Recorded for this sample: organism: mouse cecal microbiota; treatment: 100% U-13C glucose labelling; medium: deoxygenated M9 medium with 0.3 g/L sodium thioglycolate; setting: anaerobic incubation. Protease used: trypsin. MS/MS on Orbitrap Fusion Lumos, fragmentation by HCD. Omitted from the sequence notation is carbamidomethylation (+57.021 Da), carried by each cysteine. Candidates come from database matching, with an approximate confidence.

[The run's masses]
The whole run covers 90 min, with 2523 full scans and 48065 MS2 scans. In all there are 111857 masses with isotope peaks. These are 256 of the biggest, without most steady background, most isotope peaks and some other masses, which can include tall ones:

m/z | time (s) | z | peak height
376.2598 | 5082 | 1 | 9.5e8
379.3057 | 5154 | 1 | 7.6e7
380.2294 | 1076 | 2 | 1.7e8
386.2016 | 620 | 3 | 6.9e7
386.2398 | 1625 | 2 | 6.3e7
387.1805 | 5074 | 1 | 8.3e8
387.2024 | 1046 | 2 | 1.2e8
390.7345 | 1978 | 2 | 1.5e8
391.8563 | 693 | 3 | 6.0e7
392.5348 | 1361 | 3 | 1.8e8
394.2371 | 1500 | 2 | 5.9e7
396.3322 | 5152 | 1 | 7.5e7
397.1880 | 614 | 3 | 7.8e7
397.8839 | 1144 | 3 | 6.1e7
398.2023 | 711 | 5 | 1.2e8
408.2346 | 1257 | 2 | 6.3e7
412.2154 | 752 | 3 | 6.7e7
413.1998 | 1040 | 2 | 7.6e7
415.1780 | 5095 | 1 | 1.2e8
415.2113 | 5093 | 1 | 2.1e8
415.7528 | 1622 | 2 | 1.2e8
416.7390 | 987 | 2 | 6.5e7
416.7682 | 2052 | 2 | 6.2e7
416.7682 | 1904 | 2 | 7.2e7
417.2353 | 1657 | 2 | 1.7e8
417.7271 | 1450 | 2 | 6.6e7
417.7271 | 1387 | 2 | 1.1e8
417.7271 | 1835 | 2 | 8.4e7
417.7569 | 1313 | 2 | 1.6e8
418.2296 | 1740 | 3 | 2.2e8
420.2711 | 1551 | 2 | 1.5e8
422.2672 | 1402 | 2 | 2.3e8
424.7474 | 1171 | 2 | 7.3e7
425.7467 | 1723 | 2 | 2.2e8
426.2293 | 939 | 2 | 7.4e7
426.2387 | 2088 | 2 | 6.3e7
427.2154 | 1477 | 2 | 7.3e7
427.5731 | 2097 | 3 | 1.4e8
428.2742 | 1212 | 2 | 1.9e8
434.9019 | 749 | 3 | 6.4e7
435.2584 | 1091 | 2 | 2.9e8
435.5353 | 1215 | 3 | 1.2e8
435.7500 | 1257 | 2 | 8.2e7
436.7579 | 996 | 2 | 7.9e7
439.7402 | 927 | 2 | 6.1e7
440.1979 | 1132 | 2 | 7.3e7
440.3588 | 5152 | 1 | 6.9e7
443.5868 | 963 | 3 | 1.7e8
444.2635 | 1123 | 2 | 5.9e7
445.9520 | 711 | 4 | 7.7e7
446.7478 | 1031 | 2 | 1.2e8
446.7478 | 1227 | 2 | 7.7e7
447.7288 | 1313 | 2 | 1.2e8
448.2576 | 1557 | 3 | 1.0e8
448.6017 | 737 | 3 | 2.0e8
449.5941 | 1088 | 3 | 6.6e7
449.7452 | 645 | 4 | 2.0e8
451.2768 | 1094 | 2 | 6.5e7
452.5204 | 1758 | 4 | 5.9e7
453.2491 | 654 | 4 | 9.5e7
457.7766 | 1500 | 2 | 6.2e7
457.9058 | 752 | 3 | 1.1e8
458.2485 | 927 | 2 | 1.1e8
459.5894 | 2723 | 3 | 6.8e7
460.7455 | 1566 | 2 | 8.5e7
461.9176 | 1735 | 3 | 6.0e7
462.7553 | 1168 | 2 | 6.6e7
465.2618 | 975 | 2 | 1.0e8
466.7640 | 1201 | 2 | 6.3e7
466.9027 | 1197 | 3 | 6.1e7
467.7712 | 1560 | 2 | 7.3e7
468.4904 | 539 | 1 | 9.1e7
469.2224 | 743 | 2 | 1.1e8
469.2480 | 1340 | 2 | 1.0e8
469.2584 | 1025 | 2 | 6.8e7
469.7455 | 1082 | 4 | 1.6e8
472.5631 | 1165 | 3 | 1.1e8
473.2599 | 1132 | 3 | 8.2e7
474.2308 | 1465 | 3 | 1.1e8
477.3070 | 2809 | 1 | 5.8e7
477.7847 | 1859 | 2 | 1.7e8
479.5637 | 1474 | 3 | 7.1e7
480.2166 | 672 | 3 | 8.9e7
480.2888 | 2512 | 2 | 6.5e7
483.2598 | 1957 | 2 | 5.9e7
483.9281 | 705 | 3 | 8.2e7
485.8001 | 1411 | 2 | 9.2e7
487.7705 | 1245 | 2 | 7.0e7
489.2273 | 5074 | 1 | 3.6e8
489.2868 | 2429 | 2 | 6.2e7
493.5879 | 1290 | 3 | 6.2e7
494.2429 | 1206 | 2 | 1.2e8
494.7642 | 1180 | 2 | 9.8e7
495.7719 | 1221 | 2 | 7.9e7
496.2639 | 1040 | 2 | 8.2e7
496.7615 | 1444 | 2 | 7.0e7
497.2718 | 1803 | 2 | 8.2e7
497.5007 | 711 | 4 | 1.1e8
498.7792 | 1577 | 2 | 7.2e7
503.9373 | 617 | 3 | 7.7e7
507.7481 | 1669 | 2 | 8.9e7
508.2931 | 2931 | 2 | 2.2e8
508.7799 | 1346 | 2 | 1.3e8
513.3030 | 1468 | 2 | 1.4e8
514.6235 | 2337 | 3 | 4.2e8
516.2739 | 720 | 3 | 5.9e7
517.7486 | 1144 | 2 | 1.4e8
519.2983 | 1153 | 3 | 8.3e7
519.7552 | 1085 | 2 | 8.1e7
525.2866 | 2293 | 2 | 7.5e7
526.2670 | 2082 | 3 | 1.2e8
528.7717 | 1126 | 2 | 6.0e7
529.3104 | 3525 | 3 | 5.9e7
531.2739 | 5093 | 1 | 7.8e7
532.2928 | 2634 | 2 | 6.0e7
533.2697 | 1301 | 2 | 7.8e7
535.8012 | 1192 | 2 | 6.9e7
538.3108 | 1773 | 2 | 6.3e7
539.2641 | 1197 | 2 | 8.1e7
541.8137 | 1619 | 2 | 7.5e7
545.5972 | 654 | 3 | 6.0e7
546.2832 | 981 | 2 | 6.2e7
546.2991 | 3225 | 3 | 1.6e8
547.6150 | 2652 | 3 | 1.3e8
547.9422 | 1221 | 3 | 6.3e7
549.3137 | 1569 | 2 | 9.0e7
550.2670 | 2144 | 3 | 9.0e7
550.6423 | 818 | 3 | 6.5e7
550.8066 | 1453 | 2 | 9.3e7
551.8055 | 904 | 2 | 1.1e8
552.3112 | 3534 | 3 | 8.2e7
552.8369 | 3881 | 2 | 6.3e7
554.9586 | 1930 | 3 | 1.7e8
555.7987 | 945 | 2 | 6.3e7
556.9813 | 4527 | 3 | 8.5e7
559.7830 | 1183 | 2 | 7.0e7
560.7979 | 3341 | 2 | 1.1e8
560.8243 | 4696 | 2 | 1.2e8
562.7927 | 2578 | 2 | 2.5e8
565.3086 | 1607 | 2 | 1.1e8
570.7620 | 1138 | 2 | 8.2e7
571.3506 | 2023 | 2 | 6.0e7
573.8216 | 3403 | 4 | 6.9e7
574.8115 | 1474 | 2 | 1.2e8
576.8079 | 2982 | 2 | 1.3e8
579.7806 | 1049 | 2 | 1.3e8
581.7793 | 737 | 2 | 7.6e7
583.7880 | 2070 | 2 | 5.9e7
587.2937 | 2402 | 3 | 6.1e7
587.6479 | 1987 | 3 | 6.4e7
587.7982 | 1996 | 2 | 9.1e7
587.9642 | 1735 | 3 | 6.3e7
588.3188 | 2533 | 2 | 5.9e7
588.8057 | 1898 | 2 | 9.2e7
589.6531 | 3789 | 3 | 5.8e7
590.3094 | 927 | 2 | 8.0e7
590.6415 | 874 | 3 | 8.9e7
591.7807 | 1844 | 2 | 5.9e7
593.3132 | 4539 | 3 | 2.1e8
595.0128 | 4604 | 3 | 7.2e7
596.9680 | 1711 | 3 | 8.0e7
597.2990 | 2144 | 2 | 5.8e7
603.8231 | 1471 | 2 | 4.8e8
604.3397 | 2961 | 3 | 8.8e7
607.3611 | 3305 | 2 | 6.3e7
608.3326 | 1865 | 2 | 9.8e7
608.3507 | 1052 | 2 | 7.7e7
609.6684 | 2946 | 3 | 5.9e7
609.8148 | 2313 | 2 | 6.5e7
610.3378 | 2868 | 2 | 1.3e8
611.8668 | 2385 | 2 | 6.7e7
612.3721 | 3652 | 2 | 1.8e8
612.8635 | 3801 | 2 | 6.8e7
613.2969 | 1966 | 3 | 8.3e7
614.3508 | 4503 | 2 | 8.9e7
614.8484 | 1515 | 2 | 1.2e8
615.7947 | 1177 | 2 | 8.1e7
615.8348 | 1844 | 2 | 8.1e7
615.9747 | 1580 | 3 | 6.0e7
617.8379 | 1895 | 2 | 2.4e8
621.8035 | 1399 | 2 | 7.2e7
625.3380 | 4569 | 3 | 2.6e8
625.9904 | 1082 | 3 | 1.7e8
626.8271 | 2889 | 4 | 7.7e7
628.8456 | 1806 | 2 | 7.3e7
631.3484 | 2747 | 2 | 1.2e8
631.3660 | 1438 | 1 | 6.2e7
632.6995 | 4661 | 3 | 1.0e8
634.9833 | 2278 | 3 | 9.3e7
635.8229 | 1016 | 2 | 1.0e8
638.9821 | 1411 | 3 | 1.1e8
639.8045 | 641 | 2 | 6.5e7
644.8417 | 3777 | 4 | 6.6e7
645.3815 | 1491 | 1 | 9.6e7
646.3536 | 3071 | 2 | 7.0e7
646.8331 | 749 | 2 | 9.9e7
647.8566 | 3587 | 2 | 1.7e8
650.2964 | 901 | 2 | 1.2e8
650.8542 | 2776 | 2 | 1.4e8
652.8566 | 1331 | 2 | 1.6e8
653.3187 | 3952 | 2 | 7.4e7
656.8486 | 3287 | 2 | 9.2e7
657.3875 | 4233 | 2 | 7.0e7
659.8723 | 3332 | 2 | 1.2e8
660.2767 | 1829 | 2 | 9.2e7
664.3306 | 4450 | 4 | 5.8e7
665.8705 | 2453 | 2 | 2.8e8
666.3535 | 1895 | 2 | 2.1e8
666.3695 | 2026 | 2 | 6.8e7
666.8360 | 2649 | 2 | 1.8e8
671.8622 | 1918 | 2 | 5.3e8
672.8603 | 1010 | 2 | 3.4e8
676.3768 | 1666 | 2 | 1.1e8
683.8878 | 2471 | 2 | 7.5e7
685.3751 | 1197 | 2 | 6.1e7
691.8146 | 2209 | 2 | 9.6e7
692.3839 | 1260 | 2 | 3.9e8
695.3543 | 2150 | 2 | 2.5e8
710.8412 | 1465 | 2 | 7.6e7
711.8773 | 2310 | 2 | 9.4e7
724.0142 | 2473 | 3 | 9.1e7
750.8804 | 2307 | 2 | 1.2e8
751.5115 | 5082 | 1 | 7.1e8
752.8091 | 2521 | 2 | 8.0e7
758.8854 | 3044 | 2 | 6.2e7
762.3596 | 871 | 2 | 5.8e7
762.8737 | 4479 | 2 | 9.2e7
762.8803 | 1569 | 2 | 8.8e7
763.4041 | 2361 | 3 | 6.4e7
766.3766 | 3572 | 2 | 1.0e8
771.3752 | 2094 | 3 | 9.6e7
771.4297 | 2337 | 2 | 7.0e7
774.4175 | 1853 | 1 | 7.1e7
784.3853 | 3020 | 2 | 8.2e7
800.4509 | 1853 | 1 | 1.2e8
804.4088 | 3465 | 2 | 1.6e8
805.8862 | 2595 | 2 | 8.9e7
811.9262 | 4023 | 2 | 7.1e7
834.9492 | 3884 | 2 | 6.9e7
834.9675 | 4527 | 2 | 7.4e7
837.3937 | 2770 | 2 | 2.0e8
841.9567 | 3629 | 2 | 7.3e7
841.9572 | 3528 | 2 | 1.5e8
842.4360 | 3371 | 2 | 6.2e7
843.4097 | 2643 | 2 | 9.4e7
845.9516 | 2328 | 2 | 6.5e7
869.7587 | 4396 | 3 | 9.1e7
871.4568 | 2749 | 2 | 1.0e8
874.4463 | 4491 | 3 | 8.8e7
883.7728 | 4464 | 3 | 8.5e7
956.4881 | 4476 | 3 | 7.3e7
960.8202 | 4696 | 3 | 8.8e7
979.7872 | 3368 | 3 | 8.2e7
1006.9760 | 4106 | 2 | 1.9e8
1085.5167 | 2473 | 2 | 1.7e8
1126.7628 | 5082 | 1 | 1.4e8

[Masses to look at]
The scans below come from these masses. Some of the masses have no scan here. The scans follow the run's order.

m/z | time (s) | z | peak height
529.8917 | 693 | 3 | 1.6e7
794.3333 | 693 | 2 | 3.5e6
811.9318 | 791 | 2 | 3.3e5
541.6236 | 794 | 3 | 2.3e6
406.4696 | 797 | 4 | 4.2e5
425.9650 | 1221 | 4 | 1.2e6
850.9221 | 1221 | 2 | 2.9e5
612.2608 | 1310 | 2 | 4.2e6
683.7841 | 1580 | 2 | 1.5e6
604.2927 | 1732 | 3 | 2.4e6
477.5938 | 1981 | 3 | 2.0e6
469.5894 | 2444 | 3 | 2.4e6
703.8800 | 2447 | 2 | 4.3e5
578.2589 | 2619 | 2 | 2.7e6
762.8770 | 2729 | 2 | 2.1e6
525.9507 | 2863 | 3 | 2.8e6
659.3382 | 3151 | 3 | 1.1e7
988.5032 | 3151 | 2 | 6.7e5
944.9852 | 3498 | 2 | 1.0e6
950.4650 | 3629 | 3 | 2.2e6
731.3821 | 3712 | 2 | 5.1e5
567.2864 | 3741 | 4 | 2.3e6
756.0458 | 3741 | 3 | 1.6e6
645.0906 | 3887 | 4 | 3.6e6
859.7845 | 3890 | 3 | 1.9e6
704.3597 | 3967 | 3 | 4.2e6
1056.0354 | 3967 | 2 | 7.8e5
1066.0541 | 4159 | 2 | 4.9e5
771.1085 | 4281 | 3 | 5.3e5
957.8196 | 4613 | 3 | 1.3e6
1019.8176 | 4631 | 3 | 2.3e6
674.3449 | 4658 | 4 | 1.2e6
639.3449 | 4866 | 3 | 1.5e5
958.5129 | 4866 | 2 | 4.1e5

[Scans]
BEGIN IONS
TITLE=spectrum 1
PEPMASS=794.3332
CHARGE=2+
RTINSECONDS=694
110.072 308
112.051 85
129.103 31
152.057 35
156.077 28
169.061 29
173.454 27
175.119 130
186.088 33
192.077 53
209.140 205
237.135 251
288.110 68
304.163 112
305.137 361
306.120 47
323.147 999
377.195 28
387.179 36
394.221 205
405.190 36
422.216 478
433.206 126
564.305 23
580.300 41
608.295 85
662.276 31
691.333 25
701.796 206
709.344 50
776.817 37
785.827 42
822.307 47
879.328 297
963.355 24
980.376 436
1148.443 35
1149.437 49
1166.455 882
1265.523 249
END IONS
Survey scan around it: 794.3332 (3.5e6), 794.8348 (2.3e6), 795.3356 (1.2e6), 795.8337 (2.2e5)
Matches:
1) GQHVWTGCNDEER | 99%
Peak identities: 175.119: y1; 304.163: y2; 433.206: y3; 662.276: y5; 822.307: y6; 879.328: y7; 980.376: y8; 1166.455: y9; 1265.523: y10; 701.796: y11++; 186.088: b2; 323.147: b3; 422.216: b4; 608.295: b5; 709.344: b6; 963.355: y8-NH3; 1148.443: y9-H2O; 1149.437: y9-NH3; 169.061: b2-NH3; 305.137: b3-H2O; 306.120: b3-NH3; 405.190: b4-NH3; 691.333: b6-H2O; 394.221: a4; 580.300: a5; 785.827: p-NH3++; 209.140: HV-CO internal; 237.135: HV internal; 110.072: immonium H

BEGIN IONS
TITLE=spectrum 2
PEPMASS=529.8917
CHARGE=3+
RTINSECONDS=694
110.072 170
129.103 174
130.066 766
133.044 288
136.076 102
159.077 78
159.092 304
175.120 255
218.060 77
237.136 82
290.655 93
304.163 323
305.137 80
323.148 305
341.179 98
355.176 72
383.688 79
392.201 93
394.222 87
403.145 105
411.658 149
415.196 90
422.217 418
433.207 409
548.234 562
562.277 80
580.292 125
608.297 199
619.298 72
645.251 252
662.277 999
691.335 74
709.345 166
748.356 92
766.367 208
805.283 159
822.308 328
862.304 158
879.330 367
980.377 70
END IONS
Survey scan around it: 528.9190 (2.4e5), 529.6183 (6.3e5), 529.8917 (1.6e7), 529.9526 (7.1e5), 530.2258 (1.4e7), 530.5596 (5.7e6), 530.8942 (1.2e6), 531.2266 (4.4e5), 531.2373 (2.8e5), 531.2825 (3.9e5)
Same neutral mass as scan 1, in a different charge state and at about the same time. Recurring here: scan 1's b6, y1, y2, y3, y5, y6, y7 and y8.
Matches:
1) GQHVWTGCNDEER | 99%
Peak identities: 175.120: y1; 304.163: y2; 433.207: y3; 548.234: y4; 662.277: y5; 822.308: y6; 411.658: y6++; 879.330: y7; 980.377: y8; 323.148: b3; 422.217: b4; 608.297: b5; 709.345: b6; 355.176: b6++; 766.367: b7; 383.688: b7++; 415.196: y3-H2O; 645.251: y5-NH3; 805.283: y6-NH3; 403.145: y6-NH3++; 862.304: y7-NH3; 305.137: b3-H2O; 691.335: b6-H2O; 748.356: b7-H2O; 394.222: a4; 159.077: TG internal; 218.060: GC internal; 237.136: HV internal; 110.072: immonium H; 133.044: immonium C(cam); 159.092: immonium W

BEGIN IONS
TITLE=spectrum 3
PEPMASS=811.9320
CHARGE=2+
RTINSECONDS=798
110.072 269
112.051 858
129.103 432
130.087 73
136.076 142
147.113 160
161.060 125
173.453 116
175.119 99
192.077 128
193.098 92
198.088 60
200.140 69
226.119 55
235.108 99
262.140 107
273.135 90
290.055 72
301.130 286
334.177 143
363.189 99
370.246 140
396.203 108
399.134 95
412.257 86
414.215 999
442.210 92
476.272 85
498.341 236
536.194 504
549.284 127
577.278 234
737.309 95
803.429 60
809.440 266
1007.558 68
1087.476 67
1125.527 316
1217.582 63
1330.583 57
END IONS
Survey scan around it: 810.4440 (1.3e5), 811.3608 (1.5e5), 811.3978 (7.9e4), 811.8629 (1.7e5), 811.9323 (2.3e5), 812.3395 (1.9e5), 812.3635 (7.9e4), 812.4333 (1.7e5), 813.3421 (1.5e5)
Matches:
1) KGLAKPVGSMTQYDK | 90%
Peak identities: 147.113: y1; 262.140: y2; 1125.527: y10; 370.246: b4; 498.341: b5; 129.103: y1-H2O; 130.087: y1-NH3; 476.272: b10-H2O++; 803.429: p-NH3++; 136.076: immonium Y

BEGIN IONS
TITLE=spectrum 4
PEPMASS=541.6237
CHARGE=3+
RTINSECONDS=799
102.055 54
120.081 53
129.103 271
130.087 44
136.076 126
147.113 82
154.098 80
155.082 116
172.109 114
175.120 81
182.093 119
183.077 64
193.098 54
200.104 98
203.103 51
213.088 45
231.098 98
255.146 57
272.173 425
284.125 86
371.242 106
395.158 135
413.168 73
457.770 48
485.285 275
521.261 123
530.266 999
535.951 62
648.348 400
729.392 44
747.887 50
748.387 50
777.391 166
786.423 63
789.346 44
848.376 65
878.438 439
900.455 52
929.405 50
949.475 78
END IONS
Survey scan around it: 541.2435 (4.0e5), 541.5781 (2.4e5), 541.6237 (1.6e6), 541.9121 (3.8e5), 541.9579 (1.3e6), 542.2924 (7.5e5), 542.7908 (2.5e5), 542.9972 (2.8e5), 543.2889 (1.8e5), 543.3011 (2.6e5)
Matches:
1) KGLAKPVGSMTQYDK | 90%
Peak identities: 147.113: y1; 929.405: y8; 747.887: y14++; 485.285: b10++; 129.103: y1-H2O; 130.087: y1-NH3; 535.951: p-NH3+++; 136.076: immonium Y; 748.387: y14++ 13C

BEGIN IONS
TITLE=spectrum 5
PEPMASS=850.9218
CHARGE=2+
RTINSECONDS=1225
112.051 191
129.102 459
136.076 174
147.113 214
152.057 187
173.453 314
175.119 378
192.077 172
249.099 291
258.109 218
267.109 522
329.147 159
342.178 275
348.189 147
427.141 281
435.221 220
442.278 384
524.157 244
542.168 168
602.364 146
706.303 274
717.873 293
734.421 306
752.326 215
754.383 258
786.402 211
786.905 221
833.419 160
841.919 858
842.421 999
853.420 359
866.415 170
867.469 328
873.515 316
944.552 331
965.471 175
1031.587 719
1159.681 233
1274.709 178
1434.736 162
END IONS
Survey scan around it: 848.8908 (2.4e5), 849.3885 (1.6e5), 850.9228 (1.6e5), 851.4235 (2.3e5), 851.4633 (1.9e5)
Matches:
1) EHCDKSAGTIASVIGR | 99%
Peak identities: 175.119: y1; 602.364: y6; 873.515: y9; 944.552: y10; 1031.587: y11; 1159.681: y12; 1274.709: y13; 1434.736: y14; 717.873: y14++; 786.402: y15++; 267.109: b2; 427.141: b3; 542.168: b4; 249.099: b2-H2O; 524.157: b4-H2O; 841.919: p-H2O++; 786.905: y15++ 13C; 842.421: p-H2O++ 13C

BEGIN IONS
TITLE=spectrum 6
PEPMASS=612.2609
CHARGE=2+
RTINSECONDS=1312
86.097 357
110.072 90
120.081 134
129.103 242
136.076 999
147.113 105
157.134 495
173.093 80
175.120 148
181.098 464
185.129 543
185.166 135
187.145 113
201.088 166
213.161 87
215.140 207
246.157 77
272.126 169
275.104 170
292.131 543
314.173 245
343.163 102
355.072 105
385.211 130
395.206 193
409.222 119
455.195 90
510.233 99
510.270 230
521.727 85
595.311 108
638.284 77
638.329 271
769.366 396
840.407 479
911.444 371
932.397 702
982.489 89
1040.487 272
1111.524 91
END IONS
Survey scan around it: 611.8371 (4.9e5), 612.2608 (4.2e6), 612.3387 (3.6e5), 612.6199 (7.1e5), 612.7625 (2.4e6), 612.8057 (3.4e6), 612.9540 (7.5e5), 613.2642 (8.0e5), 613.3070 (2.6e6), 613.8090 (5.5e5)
Matches:
1) YQYMQDYGR | 99%
Peak identities: 175.120: y1; 395.206: y3; 510.233: y4; 932.397: y7; 292.131: b2; 455.195: b3; 521.727: y8-H2O++; 275.104: b2-NH3; 136.076: immonium Y
Apparently also in the isolation window: LAEAAMQTYAR, charge 2, m/z 612.81; its peaks: 185.129: b2; 246.157: y2; 314.173: b3; 385.211: b4; 409.222: y3; 510.270: y4; 638.329: y5; 769.366: y6; 840.407: y7; 911.444: y8; 1040.487: y9; 1111.524: y10

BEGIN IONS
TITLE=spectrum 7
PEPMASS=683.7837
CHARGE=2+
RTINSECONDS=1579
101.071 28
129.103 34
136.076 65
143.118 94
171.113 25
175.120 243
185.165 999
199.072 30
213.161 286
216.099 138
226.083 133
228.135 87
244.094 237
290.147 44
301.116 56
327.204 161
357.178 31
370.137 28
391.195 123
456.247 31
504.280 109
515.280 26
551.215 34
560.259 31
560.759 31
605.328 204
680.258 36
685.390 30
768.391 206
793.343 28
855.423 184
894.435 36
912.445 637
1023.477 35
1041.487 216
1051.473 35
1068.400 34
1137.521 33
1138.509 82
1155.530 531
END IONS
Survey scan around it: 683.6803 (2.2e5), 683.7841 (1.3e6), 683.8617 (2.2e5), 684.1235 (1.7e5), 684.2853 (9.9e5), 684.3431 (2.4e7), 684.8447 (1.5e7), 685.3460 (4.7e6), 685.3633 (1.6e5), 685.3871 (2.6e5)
Matches:
1) GLQDCLEDCEK | 90%
Peak identities: 551.215: y4; 680.258: y5; 793.343: y6; 1068.400: y8; 171.113: b2; 129.103: y1-H2O; 143.118: a2; 101.071: immonium Q
Apparently also in the isolation window: VINEGSYTLTDR, charge 2, m/z 684.34; its peaks: 175.120: y1; 213.161: b2; 290.147: y2; 327.204: b3; 391.195: y3; 456.247: b4; 504.280: y4; 605.328: y5; 768.391: y6; 855.423: y7; 912.445: y8; 1041.487: y9; 1155.530: y10

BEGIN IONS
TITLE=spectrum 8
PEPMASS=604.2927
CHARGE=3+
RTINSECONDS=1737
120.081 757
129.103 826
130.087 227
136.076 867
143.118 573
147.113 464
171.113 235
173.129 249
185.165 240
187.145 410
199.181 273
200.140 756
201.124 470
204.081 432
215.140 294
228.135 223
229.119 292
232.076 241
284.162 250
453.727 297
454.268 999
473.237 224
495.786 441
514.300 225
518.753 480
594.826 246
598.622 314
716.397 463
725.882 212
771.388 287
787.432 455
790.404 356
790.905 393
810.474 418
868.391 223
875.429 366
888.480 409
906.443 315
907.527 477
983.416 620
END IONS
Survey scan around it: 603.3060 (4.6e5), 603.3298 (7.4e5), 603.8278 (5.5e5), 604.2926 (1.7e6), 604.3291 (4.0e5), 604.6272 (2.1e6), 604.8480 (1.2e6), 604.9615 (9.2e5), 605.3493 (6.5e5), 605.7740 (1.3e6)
Matches:
1) CAESDKADAALKDAFAK | 60%
Peak identities: 147.113: y1; 725.882: y14++; 790.404: y15++; 232.076: b2; 129.103: y1-H2O; 130.087: y1-NH3; 200.140: y2-H2O; 201.124: y2-NH3; 204.081: a2; 598.622: p-NH3+++; 120.081: immonium F; 790.905: y15++ 13C

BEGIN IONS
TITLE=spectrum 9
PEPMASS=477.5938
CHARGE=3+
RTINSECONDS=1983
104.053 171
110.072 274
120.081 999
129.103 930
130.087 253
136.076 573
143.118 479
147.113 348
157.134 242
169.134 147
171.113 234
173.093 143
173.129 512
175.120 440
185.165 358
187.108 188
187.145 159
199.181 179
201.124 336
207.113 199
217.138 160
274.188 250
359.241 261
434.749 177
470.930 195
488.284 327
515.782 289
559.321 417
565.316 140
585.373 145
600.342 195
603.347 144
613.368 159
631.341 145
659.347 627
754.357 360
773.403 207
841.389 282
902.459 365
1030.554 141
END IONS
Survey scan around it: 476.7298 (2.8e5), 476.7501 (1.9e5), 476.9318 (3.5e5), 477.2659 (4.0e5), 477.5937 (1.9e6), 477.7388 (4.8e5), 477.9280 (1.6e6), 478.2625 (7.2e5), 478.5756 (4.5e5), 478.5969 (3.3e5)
Matches:
1) IGMVKEDVAEAIR | 99%
Peak identities: 175.120: y1; 359.241: y3; 488.284: y4; 559.321: y5; 902.459: y8; 1030.554: y9; 515.782: y9++; 565.316: y10++; 659.347: y12++; 171.113: b2; 143.118: a2; 104.053: immonium M

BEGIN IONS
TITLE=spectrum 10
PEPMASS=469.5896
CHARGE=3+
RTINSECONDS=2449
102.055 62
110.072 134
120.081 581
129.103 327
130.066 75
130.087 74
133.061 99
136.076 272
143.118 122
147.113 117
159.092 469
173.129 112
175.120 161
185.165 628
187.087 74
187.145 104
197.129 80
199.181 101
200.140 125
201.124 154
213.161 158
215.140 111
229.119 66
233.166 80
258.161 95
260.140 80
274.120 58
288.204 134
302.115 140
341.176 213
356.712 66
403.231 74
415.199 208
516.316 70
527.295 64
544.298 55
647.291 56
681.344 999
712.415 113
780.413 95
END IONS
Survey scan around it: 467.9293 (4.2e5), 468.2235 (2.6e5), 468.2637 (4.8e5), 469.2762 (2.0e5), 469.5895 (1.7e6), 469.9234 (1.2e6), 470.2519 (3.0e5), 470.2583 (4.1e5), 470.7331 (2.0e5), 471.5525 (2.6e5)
Matches:
1) VILDWVPNHTGR | 90%
Peak identities: 175.120: y1; 681.344: y6; 341.176: y6++; 780.413: y7; 213.161: b2; 185.165: a2; 197.129: VP internal; 201.124: LD-CO internal; 229.119: LD internal; 274.120: DW-CO internal; 302.115: DW internal; 415.199: LDW internal; 110.072: immonium H; 159.092: immonium W

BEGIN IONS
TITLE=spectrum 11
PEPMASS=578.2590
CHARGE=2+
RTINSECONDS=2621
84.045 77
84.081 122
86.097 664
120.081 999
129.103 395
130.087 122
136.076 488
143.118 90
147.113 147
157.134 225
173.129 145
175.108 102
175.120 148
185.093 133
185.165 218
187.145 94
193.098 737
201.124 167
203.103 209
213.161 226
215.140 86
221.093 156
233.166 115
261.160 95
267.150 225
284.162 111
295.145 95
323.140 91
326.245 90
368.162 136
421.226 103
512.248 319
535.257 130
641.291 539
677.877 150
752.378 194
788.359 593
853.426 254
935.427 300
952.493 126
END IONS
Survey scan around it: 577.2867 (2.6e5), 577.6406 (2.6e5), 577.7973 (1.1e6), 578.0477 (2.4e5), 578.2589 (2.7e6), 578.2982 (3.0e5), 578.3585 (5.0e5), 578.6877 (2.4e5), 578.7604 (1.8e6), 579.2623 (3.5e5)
Matches:
1) GYFFESYSR | 99%
Peak identities: 175.120: y1; 512.248: y4; 641.291: y5; 788.359: y6; 935.427: y7; 221.093: b2; 368.162: b3; 193.098: a2; 267.150: FF-CO internal; 295.145: FF internal; 84.045: immonium E-H2O; 120.081: immonium F; 136.076: immonium Y

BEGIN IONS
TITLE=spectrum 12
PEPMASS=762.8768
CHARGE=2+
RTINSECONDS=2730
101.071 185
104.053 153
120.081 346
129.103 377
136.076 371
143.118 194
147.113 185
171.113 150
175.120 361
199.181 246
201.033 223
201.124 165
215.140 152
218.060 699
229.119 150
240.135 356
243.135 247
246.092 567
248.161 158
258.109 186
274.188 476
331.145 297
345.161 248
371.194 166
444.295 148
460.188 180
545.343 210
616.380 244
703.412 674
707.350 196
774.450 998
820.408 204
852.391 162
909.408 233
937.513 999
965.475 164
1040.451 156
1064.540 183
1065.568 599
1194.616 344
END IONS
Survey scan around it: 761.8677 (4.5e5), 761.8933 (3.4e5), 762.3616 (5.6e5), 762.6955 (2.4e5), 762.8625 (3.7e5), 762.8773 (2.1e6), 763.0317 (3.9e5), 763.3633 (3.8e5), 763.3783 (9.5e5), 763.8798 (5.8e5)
Matches:
1) GCLEQYASATGIVR | 99%
Peak identities: 175.120: y1; 274.188: y2; 444.295: y4; 545.343: y5; 616.380: y6; 703.412: y7; 774.450: y8; 937.513: y9; 1065.568: y10; 1194.616: y11; 218.060: b2; 331.145: b3; 460.188: b4; 143.118: GI-CO internal; 171.113: GI internal; 215.140: LE-CO internal; 243.135: LE internal; 258.109: EQ internal; 371.194: LEQ internal; 101.071: immonium Q; 136.076: immonium Y
Apparently also in the isolation window: MNVLVINCGSSSLK, charge 2, m/z 761.39; its peaks: 147.113: y1; 246.092: b2; 345.161: b3; 852.391: y8; 965.475: y9; 1064.540: y10

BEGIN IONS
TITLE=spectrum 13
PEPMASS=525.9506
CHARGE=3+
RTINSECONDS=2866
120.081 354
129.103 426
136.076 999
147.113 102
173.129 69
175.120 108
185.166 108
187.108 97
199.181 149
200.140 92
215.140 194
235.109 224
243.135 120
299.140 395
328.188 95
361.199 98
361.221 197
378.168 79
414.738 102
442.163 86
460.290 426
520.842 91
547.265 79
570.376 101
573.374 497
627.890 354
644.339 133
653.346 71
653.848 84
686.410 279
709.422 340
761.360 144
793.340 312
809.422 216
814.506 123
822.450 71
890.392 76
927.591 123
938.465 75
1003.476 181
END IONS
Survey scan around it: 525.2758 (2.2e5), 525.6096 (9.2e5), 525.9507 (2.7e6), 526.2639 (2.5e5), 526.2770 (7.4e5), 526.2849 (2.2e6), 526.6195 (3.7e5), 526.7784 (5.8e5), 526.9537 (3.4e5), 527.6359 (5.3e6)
Matches:
1) KFGDTEDPLLVSVR | 90%
Peak identities: 175.120: y1; 361.221: y3; 460.290: y4; 573.374: y5; 793.340: b7; 890.392: b8; 1003.476: b9; 120.081: immonium F

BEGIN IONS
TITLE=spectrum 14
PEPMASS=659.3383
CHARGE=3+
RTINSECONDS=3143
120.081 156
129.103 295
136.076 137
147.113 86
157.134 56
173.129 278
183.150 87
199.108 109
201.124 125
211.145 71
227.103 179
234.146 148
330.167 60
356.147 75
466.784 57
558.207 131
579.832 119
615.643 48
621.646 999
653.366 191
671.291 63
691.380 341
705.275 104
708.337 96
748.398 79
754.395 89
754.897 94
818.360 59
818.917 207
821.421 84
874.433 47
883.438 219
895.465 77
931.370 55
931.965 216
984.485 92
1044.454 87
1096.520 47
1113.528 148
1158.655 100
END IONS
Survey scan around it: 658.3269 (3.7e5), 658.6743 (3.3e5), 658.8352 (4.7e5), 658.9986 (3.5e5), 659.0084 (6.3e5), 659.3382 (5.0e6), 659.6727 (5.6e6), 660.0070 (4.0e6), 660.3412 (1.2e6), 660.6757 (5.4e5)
Matches:
1) IPEESDFPEIKPNFVSK | 99%
Peak identities: 147.113: y1; 234.146: y2; 691.380: y6; 466.784: y8++; 1158.655: y10; 579.832: y10++; 653.366: y11++; 754.395: y13++; 818.917: y14++; 883.438: y15++; 931.965: y16++; 621.646: y16+++; 211.145: b2; 671.291: b6; 818.360: b7; 1044.454: b9; 129.103: y1-H2O; 874.433: y15-H2O++; 183.150: a2; 199.108: PE-CO internal; 227.103: PE internal; 356.147: PEE internal; 558.207: PEESD internal; 705.275: PEESDF internal; 120.081: immonium F; 754.897: y13++ 13C

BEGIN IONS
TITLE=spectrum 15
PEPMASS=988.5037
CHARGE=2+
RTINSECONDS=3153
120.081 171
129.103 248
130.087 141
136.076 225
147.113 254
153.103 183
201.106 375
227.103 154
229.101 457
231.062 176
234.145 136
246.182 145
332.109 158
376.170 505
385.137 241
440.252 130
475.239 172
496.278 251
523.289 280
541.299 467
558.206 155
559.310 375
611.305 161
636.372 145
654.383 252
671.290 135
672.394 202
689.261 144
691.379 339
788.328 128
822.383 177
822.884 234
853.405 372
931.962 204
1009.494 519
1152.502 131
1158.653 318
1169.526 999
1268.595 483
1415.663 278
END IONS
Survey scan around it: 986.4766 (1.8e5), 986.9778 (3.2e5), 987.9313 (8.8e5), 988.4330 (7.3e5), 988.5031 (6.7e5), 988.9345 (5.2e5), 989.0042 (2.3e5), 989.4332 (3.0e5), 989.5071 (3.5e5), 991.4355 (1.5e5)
The same neutral mass as scan 14, in a different charge state and at about the same time. Recurring here: that scan's b6, y1, y2, y6, y10 and y16++.
Matches:
1) IPEESDFPEIKPNFVSK | 90%
Peak identities: 147.113: y1; 234.145: y2; 691.379: y6; 1158.653: y10; 931.962: y16++; 671.290: b6; 129.103: y1-H2O; 130.087: y1-NH3; 558.206: PEESD internal; 120.081: immonium F
Apparently also in the isolation window: DDTPMFVCGVNQDSYVK, charge 2, m/z 987.93; its peaks: 231.062: b2; 246.182: y2; 332.109: b3; 496.278: y4; 611.305: y5; 853.405: y7; 1009.494: y9; 1169.526: y10; 1268.595: y11; 1415.663: y12

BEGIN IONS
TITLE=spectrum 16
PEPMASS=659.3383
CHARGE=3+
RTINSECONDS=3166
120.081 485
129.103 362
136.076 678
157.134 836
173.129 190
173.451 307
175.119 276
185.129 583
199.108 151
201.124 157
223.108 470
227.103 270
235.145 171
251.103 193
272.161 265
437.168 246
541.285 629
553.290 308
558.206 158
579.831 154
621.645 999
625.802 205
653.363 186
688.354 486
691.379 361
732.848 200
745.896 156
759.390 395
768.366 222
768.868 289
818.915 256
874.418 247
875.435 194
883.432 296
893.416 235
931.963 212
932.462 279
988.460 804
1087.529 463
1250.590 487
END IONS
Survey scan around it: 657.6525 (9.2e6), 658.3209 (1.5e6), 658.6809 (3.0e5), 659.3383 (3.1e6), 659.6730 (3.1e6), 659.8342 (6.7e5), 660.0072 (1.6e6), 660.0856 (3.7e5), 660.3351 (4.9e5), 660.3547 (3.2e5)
The same precursor as scan 14 and at about the same time. Recurring here: scan 14's y6, y10++, y11++, y14++, y15++, y16++ and y16+++.
Matches:
1) IPEESDFPEIKPNFVSK | 90%
Peak identities: 691.379: y6; 579.831: y10++; 653.363: y11++; 818.915: y14++; 883.432: y15++; 931.963: y16++; 621.645: y16+++; 129.103: y1-H2O; 120.081: immonium F; 932.462: y16++ 13C

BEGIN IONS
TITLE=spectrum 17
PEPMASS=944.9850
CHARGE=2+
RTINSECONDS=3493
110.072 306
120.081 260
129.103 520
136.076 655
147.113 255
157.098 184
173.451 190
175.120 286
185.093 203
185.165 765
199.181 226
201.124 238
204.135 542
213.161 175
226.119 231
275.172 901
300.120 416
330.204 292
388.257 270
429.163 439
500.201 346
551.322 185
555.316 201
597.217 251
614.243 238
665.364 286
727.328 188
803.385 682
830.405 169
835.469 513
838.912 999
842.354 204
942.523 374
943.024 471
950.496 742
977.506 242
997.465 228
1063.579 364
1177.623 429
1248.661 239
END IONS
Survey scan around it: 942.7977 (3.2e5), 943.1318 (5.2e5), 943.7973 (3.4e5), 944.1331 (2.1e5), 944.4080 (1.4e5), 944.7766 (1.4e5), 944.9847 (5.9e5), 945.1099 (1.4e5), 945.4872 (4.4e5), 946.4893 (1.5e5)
Matches:
1) VIPSDEANLDGLNYIAGK | 99%
Peak identities: 147.113: y1; 204.135: y2; 275.172: y3; 388.257: y4; 551.322: y5; 665.364: y6; 835.469: y8; 950.496: y9; 1063.579: y10; 1177.623: y11; 1248.661: y12; 838.912: y16++; 213.161: b2; 129.103: y1-H2O; 830.405: y16-NH3++; 185.165: a2; 157.098: PS-CO internal; 185.093: PS internal; 300.120: PSD internal; 429.163: PSDE internal; 500.201: PSDEA internal; 614.243: PSDEAN internal; 136.076: immonium Y

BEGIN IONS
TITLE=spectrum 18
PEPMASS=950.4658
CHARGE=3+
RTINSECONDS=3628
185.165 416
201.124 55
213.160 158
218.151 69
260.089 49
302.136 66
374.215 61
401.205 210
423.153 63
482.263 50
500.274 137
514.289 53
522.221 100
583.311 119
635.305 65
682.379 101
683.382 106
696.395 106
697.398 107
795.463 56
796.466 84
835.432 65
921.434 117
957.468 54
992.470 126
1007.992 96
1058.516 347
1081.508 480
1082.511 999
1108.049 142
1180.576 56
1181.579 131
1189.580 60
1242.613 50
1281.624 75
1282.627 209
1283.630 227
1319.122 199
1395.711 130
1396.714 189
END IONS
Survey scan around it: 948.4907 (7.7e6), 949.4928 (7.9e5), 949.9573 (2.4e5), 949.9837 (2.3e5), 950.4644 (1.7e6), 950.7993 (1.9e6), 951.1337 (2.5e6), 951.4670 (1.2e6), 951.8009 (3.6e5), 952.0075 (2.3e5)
Matches:
1) VISGDYVTTEDGTGIVHIAPTFGADDAK | 90%
Peak identities: 218.151: y2; 921.434: y9; 992.470: y10; 1242.613: y12; 957.468: y19++; 1007.992: y20++; 1058.516: y21++; 1108.049: y22++; 1189.580: y23++; 1319.122: y26++; 213.160: b2; 635.305: b6; 201.124: y2-NH3; 1180.576: y23-H2O++; 185.165: a2; 260.089: SGD internal; 423.153: SGDY internal

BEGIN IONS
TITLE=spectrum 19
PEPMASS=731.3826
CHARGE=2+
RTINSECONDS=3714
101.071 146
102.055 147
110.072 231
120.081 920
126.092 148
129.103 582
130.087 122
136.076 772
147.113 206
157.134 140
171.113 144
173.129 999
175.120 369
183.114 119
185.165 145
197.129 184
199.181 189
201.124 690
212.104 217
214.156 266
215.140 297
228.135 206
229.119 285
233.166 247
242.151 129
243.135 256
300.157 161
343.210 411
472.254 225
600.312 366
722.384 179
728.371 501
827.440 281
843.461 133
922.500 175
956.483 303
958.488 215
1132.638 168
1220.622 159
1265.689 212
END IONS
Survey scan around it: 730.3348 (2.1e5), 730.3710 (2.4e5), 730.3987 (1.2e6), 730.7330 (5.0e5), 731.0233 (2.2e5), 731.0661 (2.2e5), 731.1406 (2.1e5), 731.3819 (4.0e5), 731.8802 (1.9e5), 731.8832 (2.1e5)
Matches:
1) QIYVDLPELTDR | 90%
Peak identities: 175.120: y1; 843.461: y7; 1220.622: y10; 242.151: b2; 958.488: b8; 101.071: a1; 214.156: a2; 722.384: p-H2O++; 102.055: immonium E; 136.076: immonium Y

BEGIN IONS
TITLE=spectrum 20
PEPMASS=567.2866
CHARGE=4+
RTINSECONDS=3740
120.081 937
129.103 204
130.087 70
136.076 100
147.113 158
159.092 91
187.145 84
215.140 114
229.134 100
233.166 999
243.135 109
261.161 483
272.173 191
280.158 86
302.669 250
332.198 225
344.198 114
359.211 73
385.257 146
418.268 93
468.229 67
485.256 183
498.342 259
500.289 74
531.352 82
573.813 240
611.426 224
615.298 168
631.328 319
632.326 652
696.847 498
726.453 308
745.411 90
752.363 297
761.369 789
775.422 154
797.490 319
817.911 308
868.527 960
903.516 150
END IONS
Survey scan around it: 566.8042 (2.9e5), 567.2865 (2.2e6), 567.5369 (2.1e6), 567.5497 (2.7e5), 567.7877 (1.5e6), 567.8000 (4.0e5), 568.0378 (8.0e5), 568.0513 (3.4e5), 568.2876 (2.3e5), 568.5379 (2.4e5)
Matches:
1) CKPVFIEMDGWKEDITGIK | 99%
Peak identities: 147.113: y1; 418.268: y4; 531.352: y5; 775.422: y7; 903.516: y8; 573.813: y10++; 631.328: y11++; 696.847: y12++; 761.369: y13++; 817.911: y14++; 485.256: b4; 243.135: b4++; 632.326: b5; 745.411: b6; 129.103: y1-H2O; 130.087: y1-NH3; 752.363: y13-H2O++; 468.229: b4-NH3; 615.298: b5-NH3; 187.145: IT-CO internal; 215.140: IT internal; 233.166: FI-CO internal; 261.161: FI internal; 344.198: PVF internal; 120.081: immonium F; 159.092: immonium W

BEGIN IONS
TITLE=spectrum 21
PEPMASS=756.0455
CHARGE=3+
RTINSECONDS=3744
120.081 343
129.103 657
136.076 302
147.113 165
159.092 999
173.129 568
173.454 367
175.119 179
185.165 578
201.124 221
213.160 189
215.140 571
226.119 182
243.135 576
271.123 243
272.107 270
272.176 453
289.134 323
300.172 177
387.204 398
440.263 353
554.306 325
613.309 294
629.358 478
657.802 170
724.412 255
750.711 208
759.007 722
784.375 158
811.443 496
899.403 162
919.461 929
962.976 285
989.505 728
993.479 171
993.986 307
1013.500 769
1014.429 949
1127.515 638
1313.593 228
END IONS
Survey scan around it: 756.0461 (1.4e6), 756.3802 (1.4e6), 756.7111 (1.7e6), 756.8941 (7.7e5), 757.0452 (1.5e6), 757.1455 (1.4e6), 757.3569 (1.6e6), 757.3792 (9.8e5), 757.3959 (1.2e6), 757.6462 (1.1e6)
Matches:
1) CKPVFIEMDGWKEDITGIK | 60%
Peak identities: 147.113: y1; 989.505: y17++; 289.134: b2; 243.135: b4++; 129.103: y1-H2O; 201.124: y4-NH3++; 629.358: y6-NH3; 271.123: b2-H2O; 272.107: b2-NH3; 120.081: immonium F; 159.092: immonium W
Apparently also in the isolation window: VLQGERPM(ox)AADDKLLGEFNLSGINPAPR, charge 4, m/z 756.89; its peaks: 175.119: y1; 213.160: b2; 440.263: y4; 554.306: y5; 724.412: y7; 811.443: y8

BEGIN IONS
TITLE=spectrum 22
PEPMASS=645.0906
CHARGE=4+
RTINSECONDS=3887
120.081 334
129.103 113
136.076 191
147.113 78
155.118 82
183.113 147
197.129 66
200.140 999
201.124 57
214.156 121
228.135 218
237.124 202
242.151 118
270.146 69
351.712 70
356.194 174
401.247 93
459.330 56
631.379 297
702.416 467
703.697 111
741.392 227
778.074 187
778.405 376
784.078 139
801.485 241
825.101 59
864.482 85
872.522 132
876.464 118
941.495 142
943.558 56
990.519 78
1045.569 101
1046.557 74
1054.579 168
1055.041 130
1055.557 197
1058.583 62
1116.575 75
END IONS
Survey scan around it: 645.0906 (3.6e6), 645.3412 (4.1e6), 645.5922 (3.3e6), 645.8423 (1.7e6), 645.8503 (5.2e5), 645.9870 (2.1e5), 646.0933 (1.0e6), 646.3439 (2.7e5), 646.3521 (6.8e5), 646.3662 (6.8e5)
Matches:
1) NLQIEDITSKDVYDAAVAGDKLAK | 99%
Peak identities: 147.113: y1; 459.330: y4; 631.379: y6; 702.416: y7; 351.712: y7++; 801.485: y8; 401.247: y8++; 872.522: y9; 943.558: y10; 1058.583: y11; 876.464: y17++; 990.519: y19++; 1055.041: y20++; 703.697: y20+++; 741.392: y21+++; 784.078: y22+++; 228.135: b2; 356.194: b3; 129.103: y1-H2O; 201.124: y2-NH3; 200.140: a2; 214.156: LQ-CO internal; 242.151: LQ internal; 136.076: immonium Y

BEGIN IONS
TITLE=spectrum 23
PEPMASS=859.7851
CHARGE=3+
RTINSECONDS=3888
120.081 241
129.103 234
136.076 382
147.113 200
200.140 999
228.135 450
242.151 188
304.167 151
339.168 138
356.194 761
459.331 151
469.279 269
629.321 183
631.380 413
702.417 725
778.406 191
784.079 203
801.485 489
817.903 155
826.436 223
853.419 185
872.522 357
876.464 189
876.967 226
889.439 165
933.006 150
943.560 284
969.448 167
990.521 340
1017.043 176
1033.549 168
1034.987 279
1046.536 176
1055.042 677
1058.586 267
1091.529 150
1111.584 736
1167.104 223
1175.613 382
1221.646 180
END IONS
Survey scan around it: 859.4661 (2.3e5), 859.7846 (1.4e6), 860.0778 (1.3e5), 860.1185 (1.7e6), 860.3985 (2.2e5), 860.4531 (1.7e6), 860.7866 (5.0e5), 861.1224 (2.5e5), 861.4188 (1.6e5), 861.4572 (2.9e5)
The same neutral mass as scan 22, in a different charge state and at about the same time. The peaks in common include scan 22's y8, y9, y10, y11, y17++, y19++, y20++ and y22+++.
Matches:
1) NLQIEDITSKDVYDAAVAGDKLAK | 99%
Peak identities: 147.113: y1; 459.331: y4; 631.380: y6; 702.417: y7; 801.485: y8; 872.522: y9; 943.560: y10; 1058.586: y11; 1221.646: y12; 876.464: y17++; 933.006: y18++; 990.521: y19++; 1055.042: y20++; 1111.584: y21++; 1175.613: y22++; 784.079: y22+++; 228.135: b2; 356.194: b3; 469.279: b4; 826.436: b7; 629.321: b11++; 817.903: b14++; 853.419: b15++; 129.103: y1-H2O; 1046.536: y20-NH3++; 1167.104: y22-NH3++; 339.168: b3-NH3; 200.140: a2; 242.151: LQ internal; 136.076: immonium Y; 876.967: y17++ 13C

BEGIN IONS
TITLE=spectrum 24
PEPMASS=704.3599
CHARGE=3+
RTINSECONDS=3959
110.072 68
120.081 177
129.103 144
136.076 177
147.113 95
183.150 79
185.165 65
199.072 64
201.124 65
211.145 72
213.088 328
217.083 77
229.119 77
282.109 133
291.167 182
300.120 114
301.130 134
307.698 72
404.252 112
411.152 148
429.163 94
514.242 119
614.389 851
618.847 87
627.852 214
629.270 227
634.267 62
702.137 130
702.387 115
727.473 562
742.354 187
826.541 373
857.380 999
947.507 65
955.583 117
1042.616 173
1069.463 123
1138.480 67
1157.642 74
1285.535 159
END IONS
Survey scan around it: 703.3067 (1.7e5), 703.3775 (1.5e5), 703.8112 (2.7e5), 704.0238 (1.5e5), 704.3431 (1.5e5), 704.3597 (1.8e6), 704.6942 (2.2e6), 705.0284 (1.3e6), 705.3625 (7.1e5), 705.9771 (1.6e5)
Matches:
1) HYNVDLDPDSEVLPLIGSK | 99%
Peak identities: 147.113: y1; 291.167: y3; 404.252: y4; 614.389: y6; 307.698: y6++; 727.473: y7; 826.541: y8; 955.583: y9; 1042.616: y10; 1157.642: y11; 627.852: y12++; 301.130: b2; 514.242: b4; 629.270: b5; 742.354: b6; 857.380: b7; 1069.463: b9; 1285.535: b11; 129.103: y1-H2O; 618.847: y12-H2O++; 1138.480: b10-H2O; 634.267: b11-H2O++; 183.150: LP-CO internal; 199.072: SE-H2O internal; 201.124: DL-CO internal; 211.145: LP internal; 213.088: DP internal; 217.083: SE internal; 229.119: DL internal; 282.109: PDS-H2O internal; 300.120: PDS internal; 429.163: PDSE internal; 110.072: immonium H; 136.076: immonium Y

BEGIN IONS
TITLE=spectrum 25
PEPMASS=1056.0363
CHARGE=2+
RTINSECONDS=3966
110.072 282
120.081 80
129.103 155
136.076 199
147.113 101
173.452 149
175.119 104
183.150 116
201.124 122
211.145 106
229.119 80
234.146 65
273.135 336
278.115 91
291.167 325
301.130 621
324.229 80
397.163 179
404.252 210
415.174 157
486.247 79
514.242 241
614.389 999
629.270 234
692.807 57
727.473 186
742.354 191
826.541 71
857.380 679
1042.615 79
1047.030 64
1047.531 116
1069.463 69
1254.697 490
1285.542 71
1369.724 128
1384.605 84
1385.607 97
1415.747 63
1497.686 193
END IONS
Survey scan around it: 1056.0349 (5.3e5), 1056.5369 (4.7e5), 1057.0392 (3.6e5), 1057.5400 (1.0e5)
The same neutral mass as scan 24, in a different charge state and at about the same time. Recurring here: scan 24's b11, y1, y3, y4, y6, y7, y8 and y10.
Matches:
1) HYNVDLDPDSEVLPLIGSK | 99%
Peak identities: 147.113: y1; 234.146: y2; 291.167: y3; 404.252: y4; 614.389: y6; 727.473: y7; 826.541: y8; 1042.615: y10; 1254.697: y12; 1369.724: y13; 301.130: b2; 415.174: b3; 514.242: b4; 629.270: b5; 742.354: b6; 857.380: b7; 1069.463: b9; 1285.542: b11; 1384.605: b12; 692.807: b12++; 1497.686: b13; 129.103: y1-H2O; 397.163: b3-H2O; 273.135: a2; 486.247: a4; 1047.030: p-H2O++; 1047.531: p-NH3++; 183.150: LP-CO internal; 201.124: DL-CO internal; 211.145: LP internal; 229.119: DL internal; 278.115: YN internal; 324.229: LPL internal; 110.072: immonium H; 136.076: immonium Y; 1385.607: b12 13C

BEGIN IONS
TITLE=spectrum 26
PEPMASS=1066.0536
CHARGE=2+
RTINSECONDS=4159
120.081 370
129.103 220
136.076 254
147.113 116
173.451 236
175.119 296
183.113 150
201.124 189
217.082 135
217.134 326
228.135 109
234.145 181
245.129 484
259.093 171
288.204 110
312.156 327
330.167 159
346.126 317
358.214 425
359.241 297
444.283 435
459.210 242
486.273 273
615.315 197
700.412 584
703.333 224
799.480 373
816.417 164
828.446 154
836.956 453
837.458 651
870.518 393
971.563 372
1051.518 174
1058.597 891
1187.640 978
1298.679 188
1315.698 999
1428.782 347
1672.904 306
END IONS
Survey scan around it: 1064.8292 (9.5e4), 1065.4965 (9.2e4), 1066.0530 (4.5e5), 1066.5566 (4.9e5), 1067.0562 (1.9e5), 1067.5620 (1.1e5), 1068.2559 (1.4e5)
Matches:
1) ISEEPFLQESTAVNNLALR | 99%
Peak identities: 175.119: y1; 288.204: y2; 359.241: y3; 700.412: y6; 799.480: y7; 870.518: y8; 971.563: y9; 1058.597: y10; 1187.640: y11; 1315.698: y12; 1428.782: y13; 1672.904: y15; 836.956: y15++; 201.124: b2; 330.167: b3; 459.210: b4; 703.333: b6; 816.417: b7; 1298.679: y12-NH3; 828.446: y15-NH3++; 183.113: b2-H2O; 312.156: b3-H2O; 217.082: SE internal; 217.134: PF-CO internal; 228.135: NL internal; 245.129: PF internal; 259.093: EE internal; 346.126: SEE internal; 358.214: PFL internal; 486.273: PFLQ internal; 615.315: PFLQE internal; 120.081: immonium F; 837.458: y15++ 13C

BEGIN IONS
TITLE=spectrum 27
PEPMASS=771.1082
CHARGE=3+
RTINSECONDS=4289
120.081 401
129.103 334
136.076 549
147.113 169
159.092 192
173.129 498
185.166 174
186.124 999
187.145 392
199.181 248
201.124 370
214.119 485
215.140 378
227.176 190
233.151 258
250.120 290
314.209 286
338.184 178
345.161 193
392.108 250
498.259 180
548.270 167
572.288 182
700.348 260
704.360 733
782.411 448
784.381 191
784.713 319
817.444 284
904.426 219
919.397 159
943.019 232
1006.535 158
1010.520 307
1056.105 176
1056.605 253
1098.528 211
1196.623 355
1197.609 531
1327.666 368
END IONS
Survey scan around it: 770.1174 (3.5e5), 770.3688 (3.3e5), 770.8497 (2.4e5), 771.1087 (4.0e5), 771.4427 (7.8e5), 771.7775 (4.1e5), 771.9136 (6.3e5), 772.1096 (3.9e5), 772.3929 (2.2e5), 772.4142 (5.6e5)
Matches:
1) SILLTAEELKSPVILGVSEGAGK | 90%
Peak identities: 147.113: y1; 548.270: y6; 704.360: y8; 817.444: y9; 943.019: y19++; 1056.105: y21++; 201.124: b2; 314.209: b3; 129.103: y1-H2O; 186.124: y2-H2O; 173.129: a2; 1056.605: y21++ 13C
Apparently also in the isolation window: NVMSVDIPVFEYK, charge 2, m/z 770.89; its peaks: 214.119: b2; 345.161: b3; 782.411: y6; 1010.520: y8; 1196.623: y10; 1327.666: y11

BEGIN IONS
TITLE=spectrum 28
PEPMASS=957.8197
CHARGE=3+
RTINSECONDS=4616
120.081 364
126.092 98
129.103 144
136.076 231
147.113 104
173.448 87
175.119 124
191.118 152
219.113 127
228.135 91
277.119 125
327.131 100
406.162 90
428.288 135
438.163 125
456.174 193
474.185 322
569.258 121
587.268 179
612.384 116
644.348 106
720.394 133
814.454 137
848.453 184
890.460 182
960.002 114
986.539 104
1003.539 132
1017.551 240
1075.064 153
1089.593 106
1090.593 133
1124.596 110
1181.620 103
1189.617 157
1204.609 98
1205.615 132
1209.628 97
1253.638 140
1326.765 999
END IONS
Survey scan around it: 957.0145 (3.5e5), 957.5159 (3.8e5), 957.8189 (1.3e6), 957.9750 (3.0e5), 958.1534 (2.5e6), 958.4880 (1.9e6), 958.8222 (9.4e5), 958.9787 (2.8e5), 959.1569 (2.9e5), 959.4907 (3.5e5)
Matches:
1) AFFEEVDPAAVSDKALYGIGAPFTDLK | 90%
Peak identities: 147.113: y1; 720.394: y6; 848.453: y8; 1181.620: y11; 1017.551: y20++; 1075.064: y21++; 1124.596: y22++; 1253.638: y24++; 219.113: b2; 129.103: y1-H2O; 191.118: a2; 228.135: GIG internal; 406.162: FEE internal; 120.081: immonium F; 136.076: immonium Y

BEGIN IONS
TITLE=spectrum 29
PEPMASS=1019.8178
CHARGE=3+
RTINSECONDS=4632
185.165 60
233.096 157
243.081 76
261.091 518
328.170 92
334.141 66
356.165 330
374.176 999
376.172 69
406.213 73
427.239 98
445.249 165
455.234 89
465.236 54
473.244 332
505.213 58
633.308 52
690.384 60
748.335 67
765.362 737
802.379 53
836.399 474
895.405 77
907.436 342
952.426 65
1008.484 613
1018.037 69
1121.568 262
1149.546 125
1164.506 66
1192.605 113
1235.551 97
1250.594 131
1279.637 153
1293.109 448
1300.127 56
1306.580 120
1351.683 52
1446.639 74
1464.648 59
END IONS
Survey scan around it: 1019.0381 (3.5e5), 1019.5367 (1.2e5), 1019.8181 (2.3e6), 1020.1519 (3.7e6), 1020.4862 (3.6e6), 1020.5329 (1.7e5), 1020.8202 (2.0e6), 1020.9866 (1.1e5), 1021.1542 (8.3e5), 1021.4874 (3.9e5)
Matches:
1) EMLVPMFEKDFGPDAASAITAAPFDQMK | 90%
Peak identities: 406.213: y3; 765.362: y6; 836.399: y7; 907.436: y8; 1008.484: y9; 1121.568: y10; 1192.605: y11; 1279.637: y12; 1293.109: y24++; 261.091: b2; 374.176: b3; 473.244: b4; 748.335: y6-NH3; 243.081: b2-H2O; 356.165: b3-H2O; 455.234: b4-H2O; 233.096: a2; 445.249: a4; 328.170: VPM internal; 376.172: PMF internal; 505.213: PMFE internal; 633.308: PMFEK internal

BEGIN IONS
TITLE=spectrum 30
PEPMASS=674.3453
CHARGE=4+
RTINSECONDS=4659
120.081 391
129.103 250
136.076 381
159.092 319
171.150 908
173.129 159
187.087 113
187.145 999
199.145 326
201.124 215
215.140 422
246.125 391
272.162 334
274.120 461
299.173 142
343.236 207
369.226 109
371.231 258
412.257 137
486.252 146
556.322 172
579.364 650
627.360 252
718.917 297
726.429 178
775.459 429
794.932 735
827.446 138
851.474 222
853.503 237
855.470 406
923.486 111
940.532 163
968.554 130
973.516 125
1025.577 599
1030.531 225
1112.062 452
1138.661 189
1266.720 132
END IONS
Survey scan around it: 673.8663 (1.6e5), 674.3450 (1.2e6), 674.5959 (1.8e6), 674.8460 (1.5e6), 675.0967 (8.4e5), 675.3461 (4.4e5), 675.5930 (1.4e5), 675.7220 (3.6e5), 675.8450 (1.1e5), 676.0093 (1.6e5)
Matches:
1) VVSWYDNEIGYSNKVLDLIAHMK | 90%
Peak identities: 486.252: y4; 827.446: y7; 940.532: y8; 794.932: y14++; 851.474: y15++; 1030.531: y18++; 1112.062: y19++; 199.145: b2; 129.103: y1-H2O; 171.150: a2; 136.076: immonium Y; 159.092: immonium W

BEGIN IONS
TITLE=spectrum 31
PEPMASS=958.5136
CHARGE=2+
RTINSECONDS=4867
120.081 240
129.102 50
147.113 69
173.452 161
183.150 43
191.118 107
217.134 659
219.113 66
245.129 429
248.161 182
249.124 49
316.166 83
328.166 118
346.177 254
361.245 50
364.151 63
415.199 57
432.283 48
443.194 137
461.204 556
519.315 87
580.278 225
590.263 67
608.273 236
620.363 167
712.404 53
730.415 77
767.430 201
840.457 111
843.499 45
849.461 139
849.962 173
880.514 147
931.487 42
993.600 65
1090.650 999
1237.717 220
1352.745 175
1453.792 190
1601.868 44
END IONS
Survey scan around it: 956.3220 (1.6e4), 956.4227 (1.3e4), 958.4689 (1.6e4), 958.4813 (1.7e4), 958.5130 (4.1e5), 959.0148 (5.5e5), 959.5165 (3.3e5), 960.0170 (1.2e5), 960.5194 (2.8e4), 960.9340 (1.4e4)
Matches:
1) FAPFTDFPILFTSAITK | 99%
Peak identities: 147.113: y1; 248.161: y2; 361.245: y3; 432.283: y4; 519.315: y5; 620.363: y6; 767.430: y7; 880.514: y8; 993.600: y9; 1090.650: y10; 1237.717: y11; 1352.745: y12; 1453.792: y13; 849.461: y15++; 219.113: b2; 316.166: b3; 129.102: y1-H2O; 840.457: y15-H2O++; 191.118: a2; 217.134: PF-CO internal; 245.129: PF internal; 249.124: FT internal; 328.166: PFT-H2O internal; 346.177: PFT internal; 364.151: FTD internal; 461.204: PFTD internal; 608.273: PFTDF internal; 120.081: immonium F; 849.962: y15++ 13C

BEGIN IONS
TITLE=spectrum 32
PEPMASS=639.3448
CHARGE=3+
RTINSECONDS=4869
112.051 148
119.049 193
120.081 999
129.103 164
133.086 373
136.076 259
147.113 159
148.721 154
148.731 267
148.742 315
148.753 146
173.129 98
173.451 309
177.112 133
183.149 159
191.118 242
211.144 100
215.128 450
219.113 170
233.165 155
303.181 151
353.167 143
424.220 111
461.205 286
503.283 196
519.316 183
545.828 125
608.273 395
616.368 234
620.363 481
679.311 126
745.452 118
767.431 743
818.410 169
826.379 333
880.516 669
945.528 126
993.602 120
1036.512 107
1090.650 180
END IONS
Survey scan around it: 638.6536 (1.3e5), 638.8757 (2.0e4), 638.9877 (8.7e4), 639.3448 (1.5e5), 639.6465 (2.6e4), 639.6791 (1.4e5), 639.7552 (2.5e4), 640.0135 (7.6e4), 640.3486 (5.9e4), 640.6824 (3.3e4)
The same neutral mass as scan 31, in a different charge state and at about the same time. Shared peaks include scan 31's b2, y1, y5, y6, y7, y8, y9 and y10.
Matches:
1) FAPFTDFPILFTSAITK | 99%
Peak identities: 147.113: y1; 519.316: y5; 620.363: y6; 767.431: y7; 880.516: y8; 993.602: y9; 1090.650: y10; 545.828: y10++; 219.113: b2; 679.311: b6; 826.379: b7; 1036.512: b9; 129.103: y1-H2O; 191.118: a2; 183.149: PI-CO internal; 211.144: PI internal; 461.205: PFTD internal; 608.273: PFTDF internal; 120.081: immonium F

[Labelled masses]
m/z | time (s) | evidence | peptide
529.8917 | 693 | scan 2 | GQHVWTGCNDEER
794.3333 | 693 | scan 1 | GQHVWTGCNDEER
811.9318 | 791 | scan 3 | KGLAKPVGSMTQYDK
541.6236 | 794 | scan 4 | KGLAKPVGSMTQYDK
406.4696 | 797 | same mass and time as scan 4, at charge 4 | KGLAKPVGSMTQYDK
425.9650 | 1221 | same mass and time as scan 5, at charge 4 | EHCDKSAGTIASVIGR
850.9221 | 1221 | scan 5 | EHCDKSAGTIASVIGR
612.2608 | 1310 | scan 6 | YQYMQDYGR
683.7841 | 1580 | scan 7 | GLQDCLEDCEK
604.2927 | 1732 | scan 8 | CAESDKADAALKDAFAK (uncertain)
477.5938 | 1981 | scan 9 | IGMVKEDVAEAIR
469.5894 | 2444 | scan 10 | VILDWVPNHTGR
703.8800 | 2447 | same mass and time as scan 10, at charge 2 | VILDWVPNHTGR
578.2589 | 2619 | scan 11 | GYFFESYSR
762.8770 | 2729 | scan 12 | GCLEQYASATGIVR
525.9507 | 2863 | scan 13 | KFGDTEDPLLVSVR
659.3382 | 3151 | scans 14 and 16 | IPEESDFPEIKPNFVSK
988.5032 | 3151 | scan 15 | IPEESDFPEIKPNFVSK
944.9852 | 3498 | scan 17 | VIPSDEANLDGLNYIAGK
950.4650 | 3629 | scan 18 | VISGDYVTTEDGTGIVHIAPTFGADDAK
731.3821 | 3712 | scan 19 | QIYVDLPELTDR
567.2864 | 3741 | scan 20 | CKPVFIEMDGWKEDITGIK
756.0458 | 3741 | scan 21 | CKPVFIEMDGWKEDITGIK (uncertain)
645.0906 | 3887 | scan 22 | NLQIEDITSKDVYDAAVAGDKLAK
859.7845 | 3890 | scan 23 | NLQIEDITSKDVYDAAVAGDKLAK
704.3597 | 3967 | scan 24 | HYNVDLDPDSEVLPLIGSK
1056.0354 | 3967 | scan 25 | HYNVDLDPDSEVLPLIGSK
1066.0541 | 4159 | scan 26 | ISEEPFLQESTAVNNLALR
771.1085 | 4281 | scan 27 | SILLTAEELKSPVILGVSEGAGK
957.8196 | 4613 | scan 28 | AFFEEVDPAAVSDKALYGIGAPFTDLK
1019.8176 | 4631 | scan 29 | EMLVPMFEKDFGPDAASAITAAPFDQMK
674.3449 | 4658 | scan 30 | VVSWYDNEIGYSNKVLDLIAHMK
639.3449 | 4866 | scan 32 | FAPFTDFPILFTSAITK
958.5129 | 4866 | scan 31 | FAPFTDFPILFTSAITK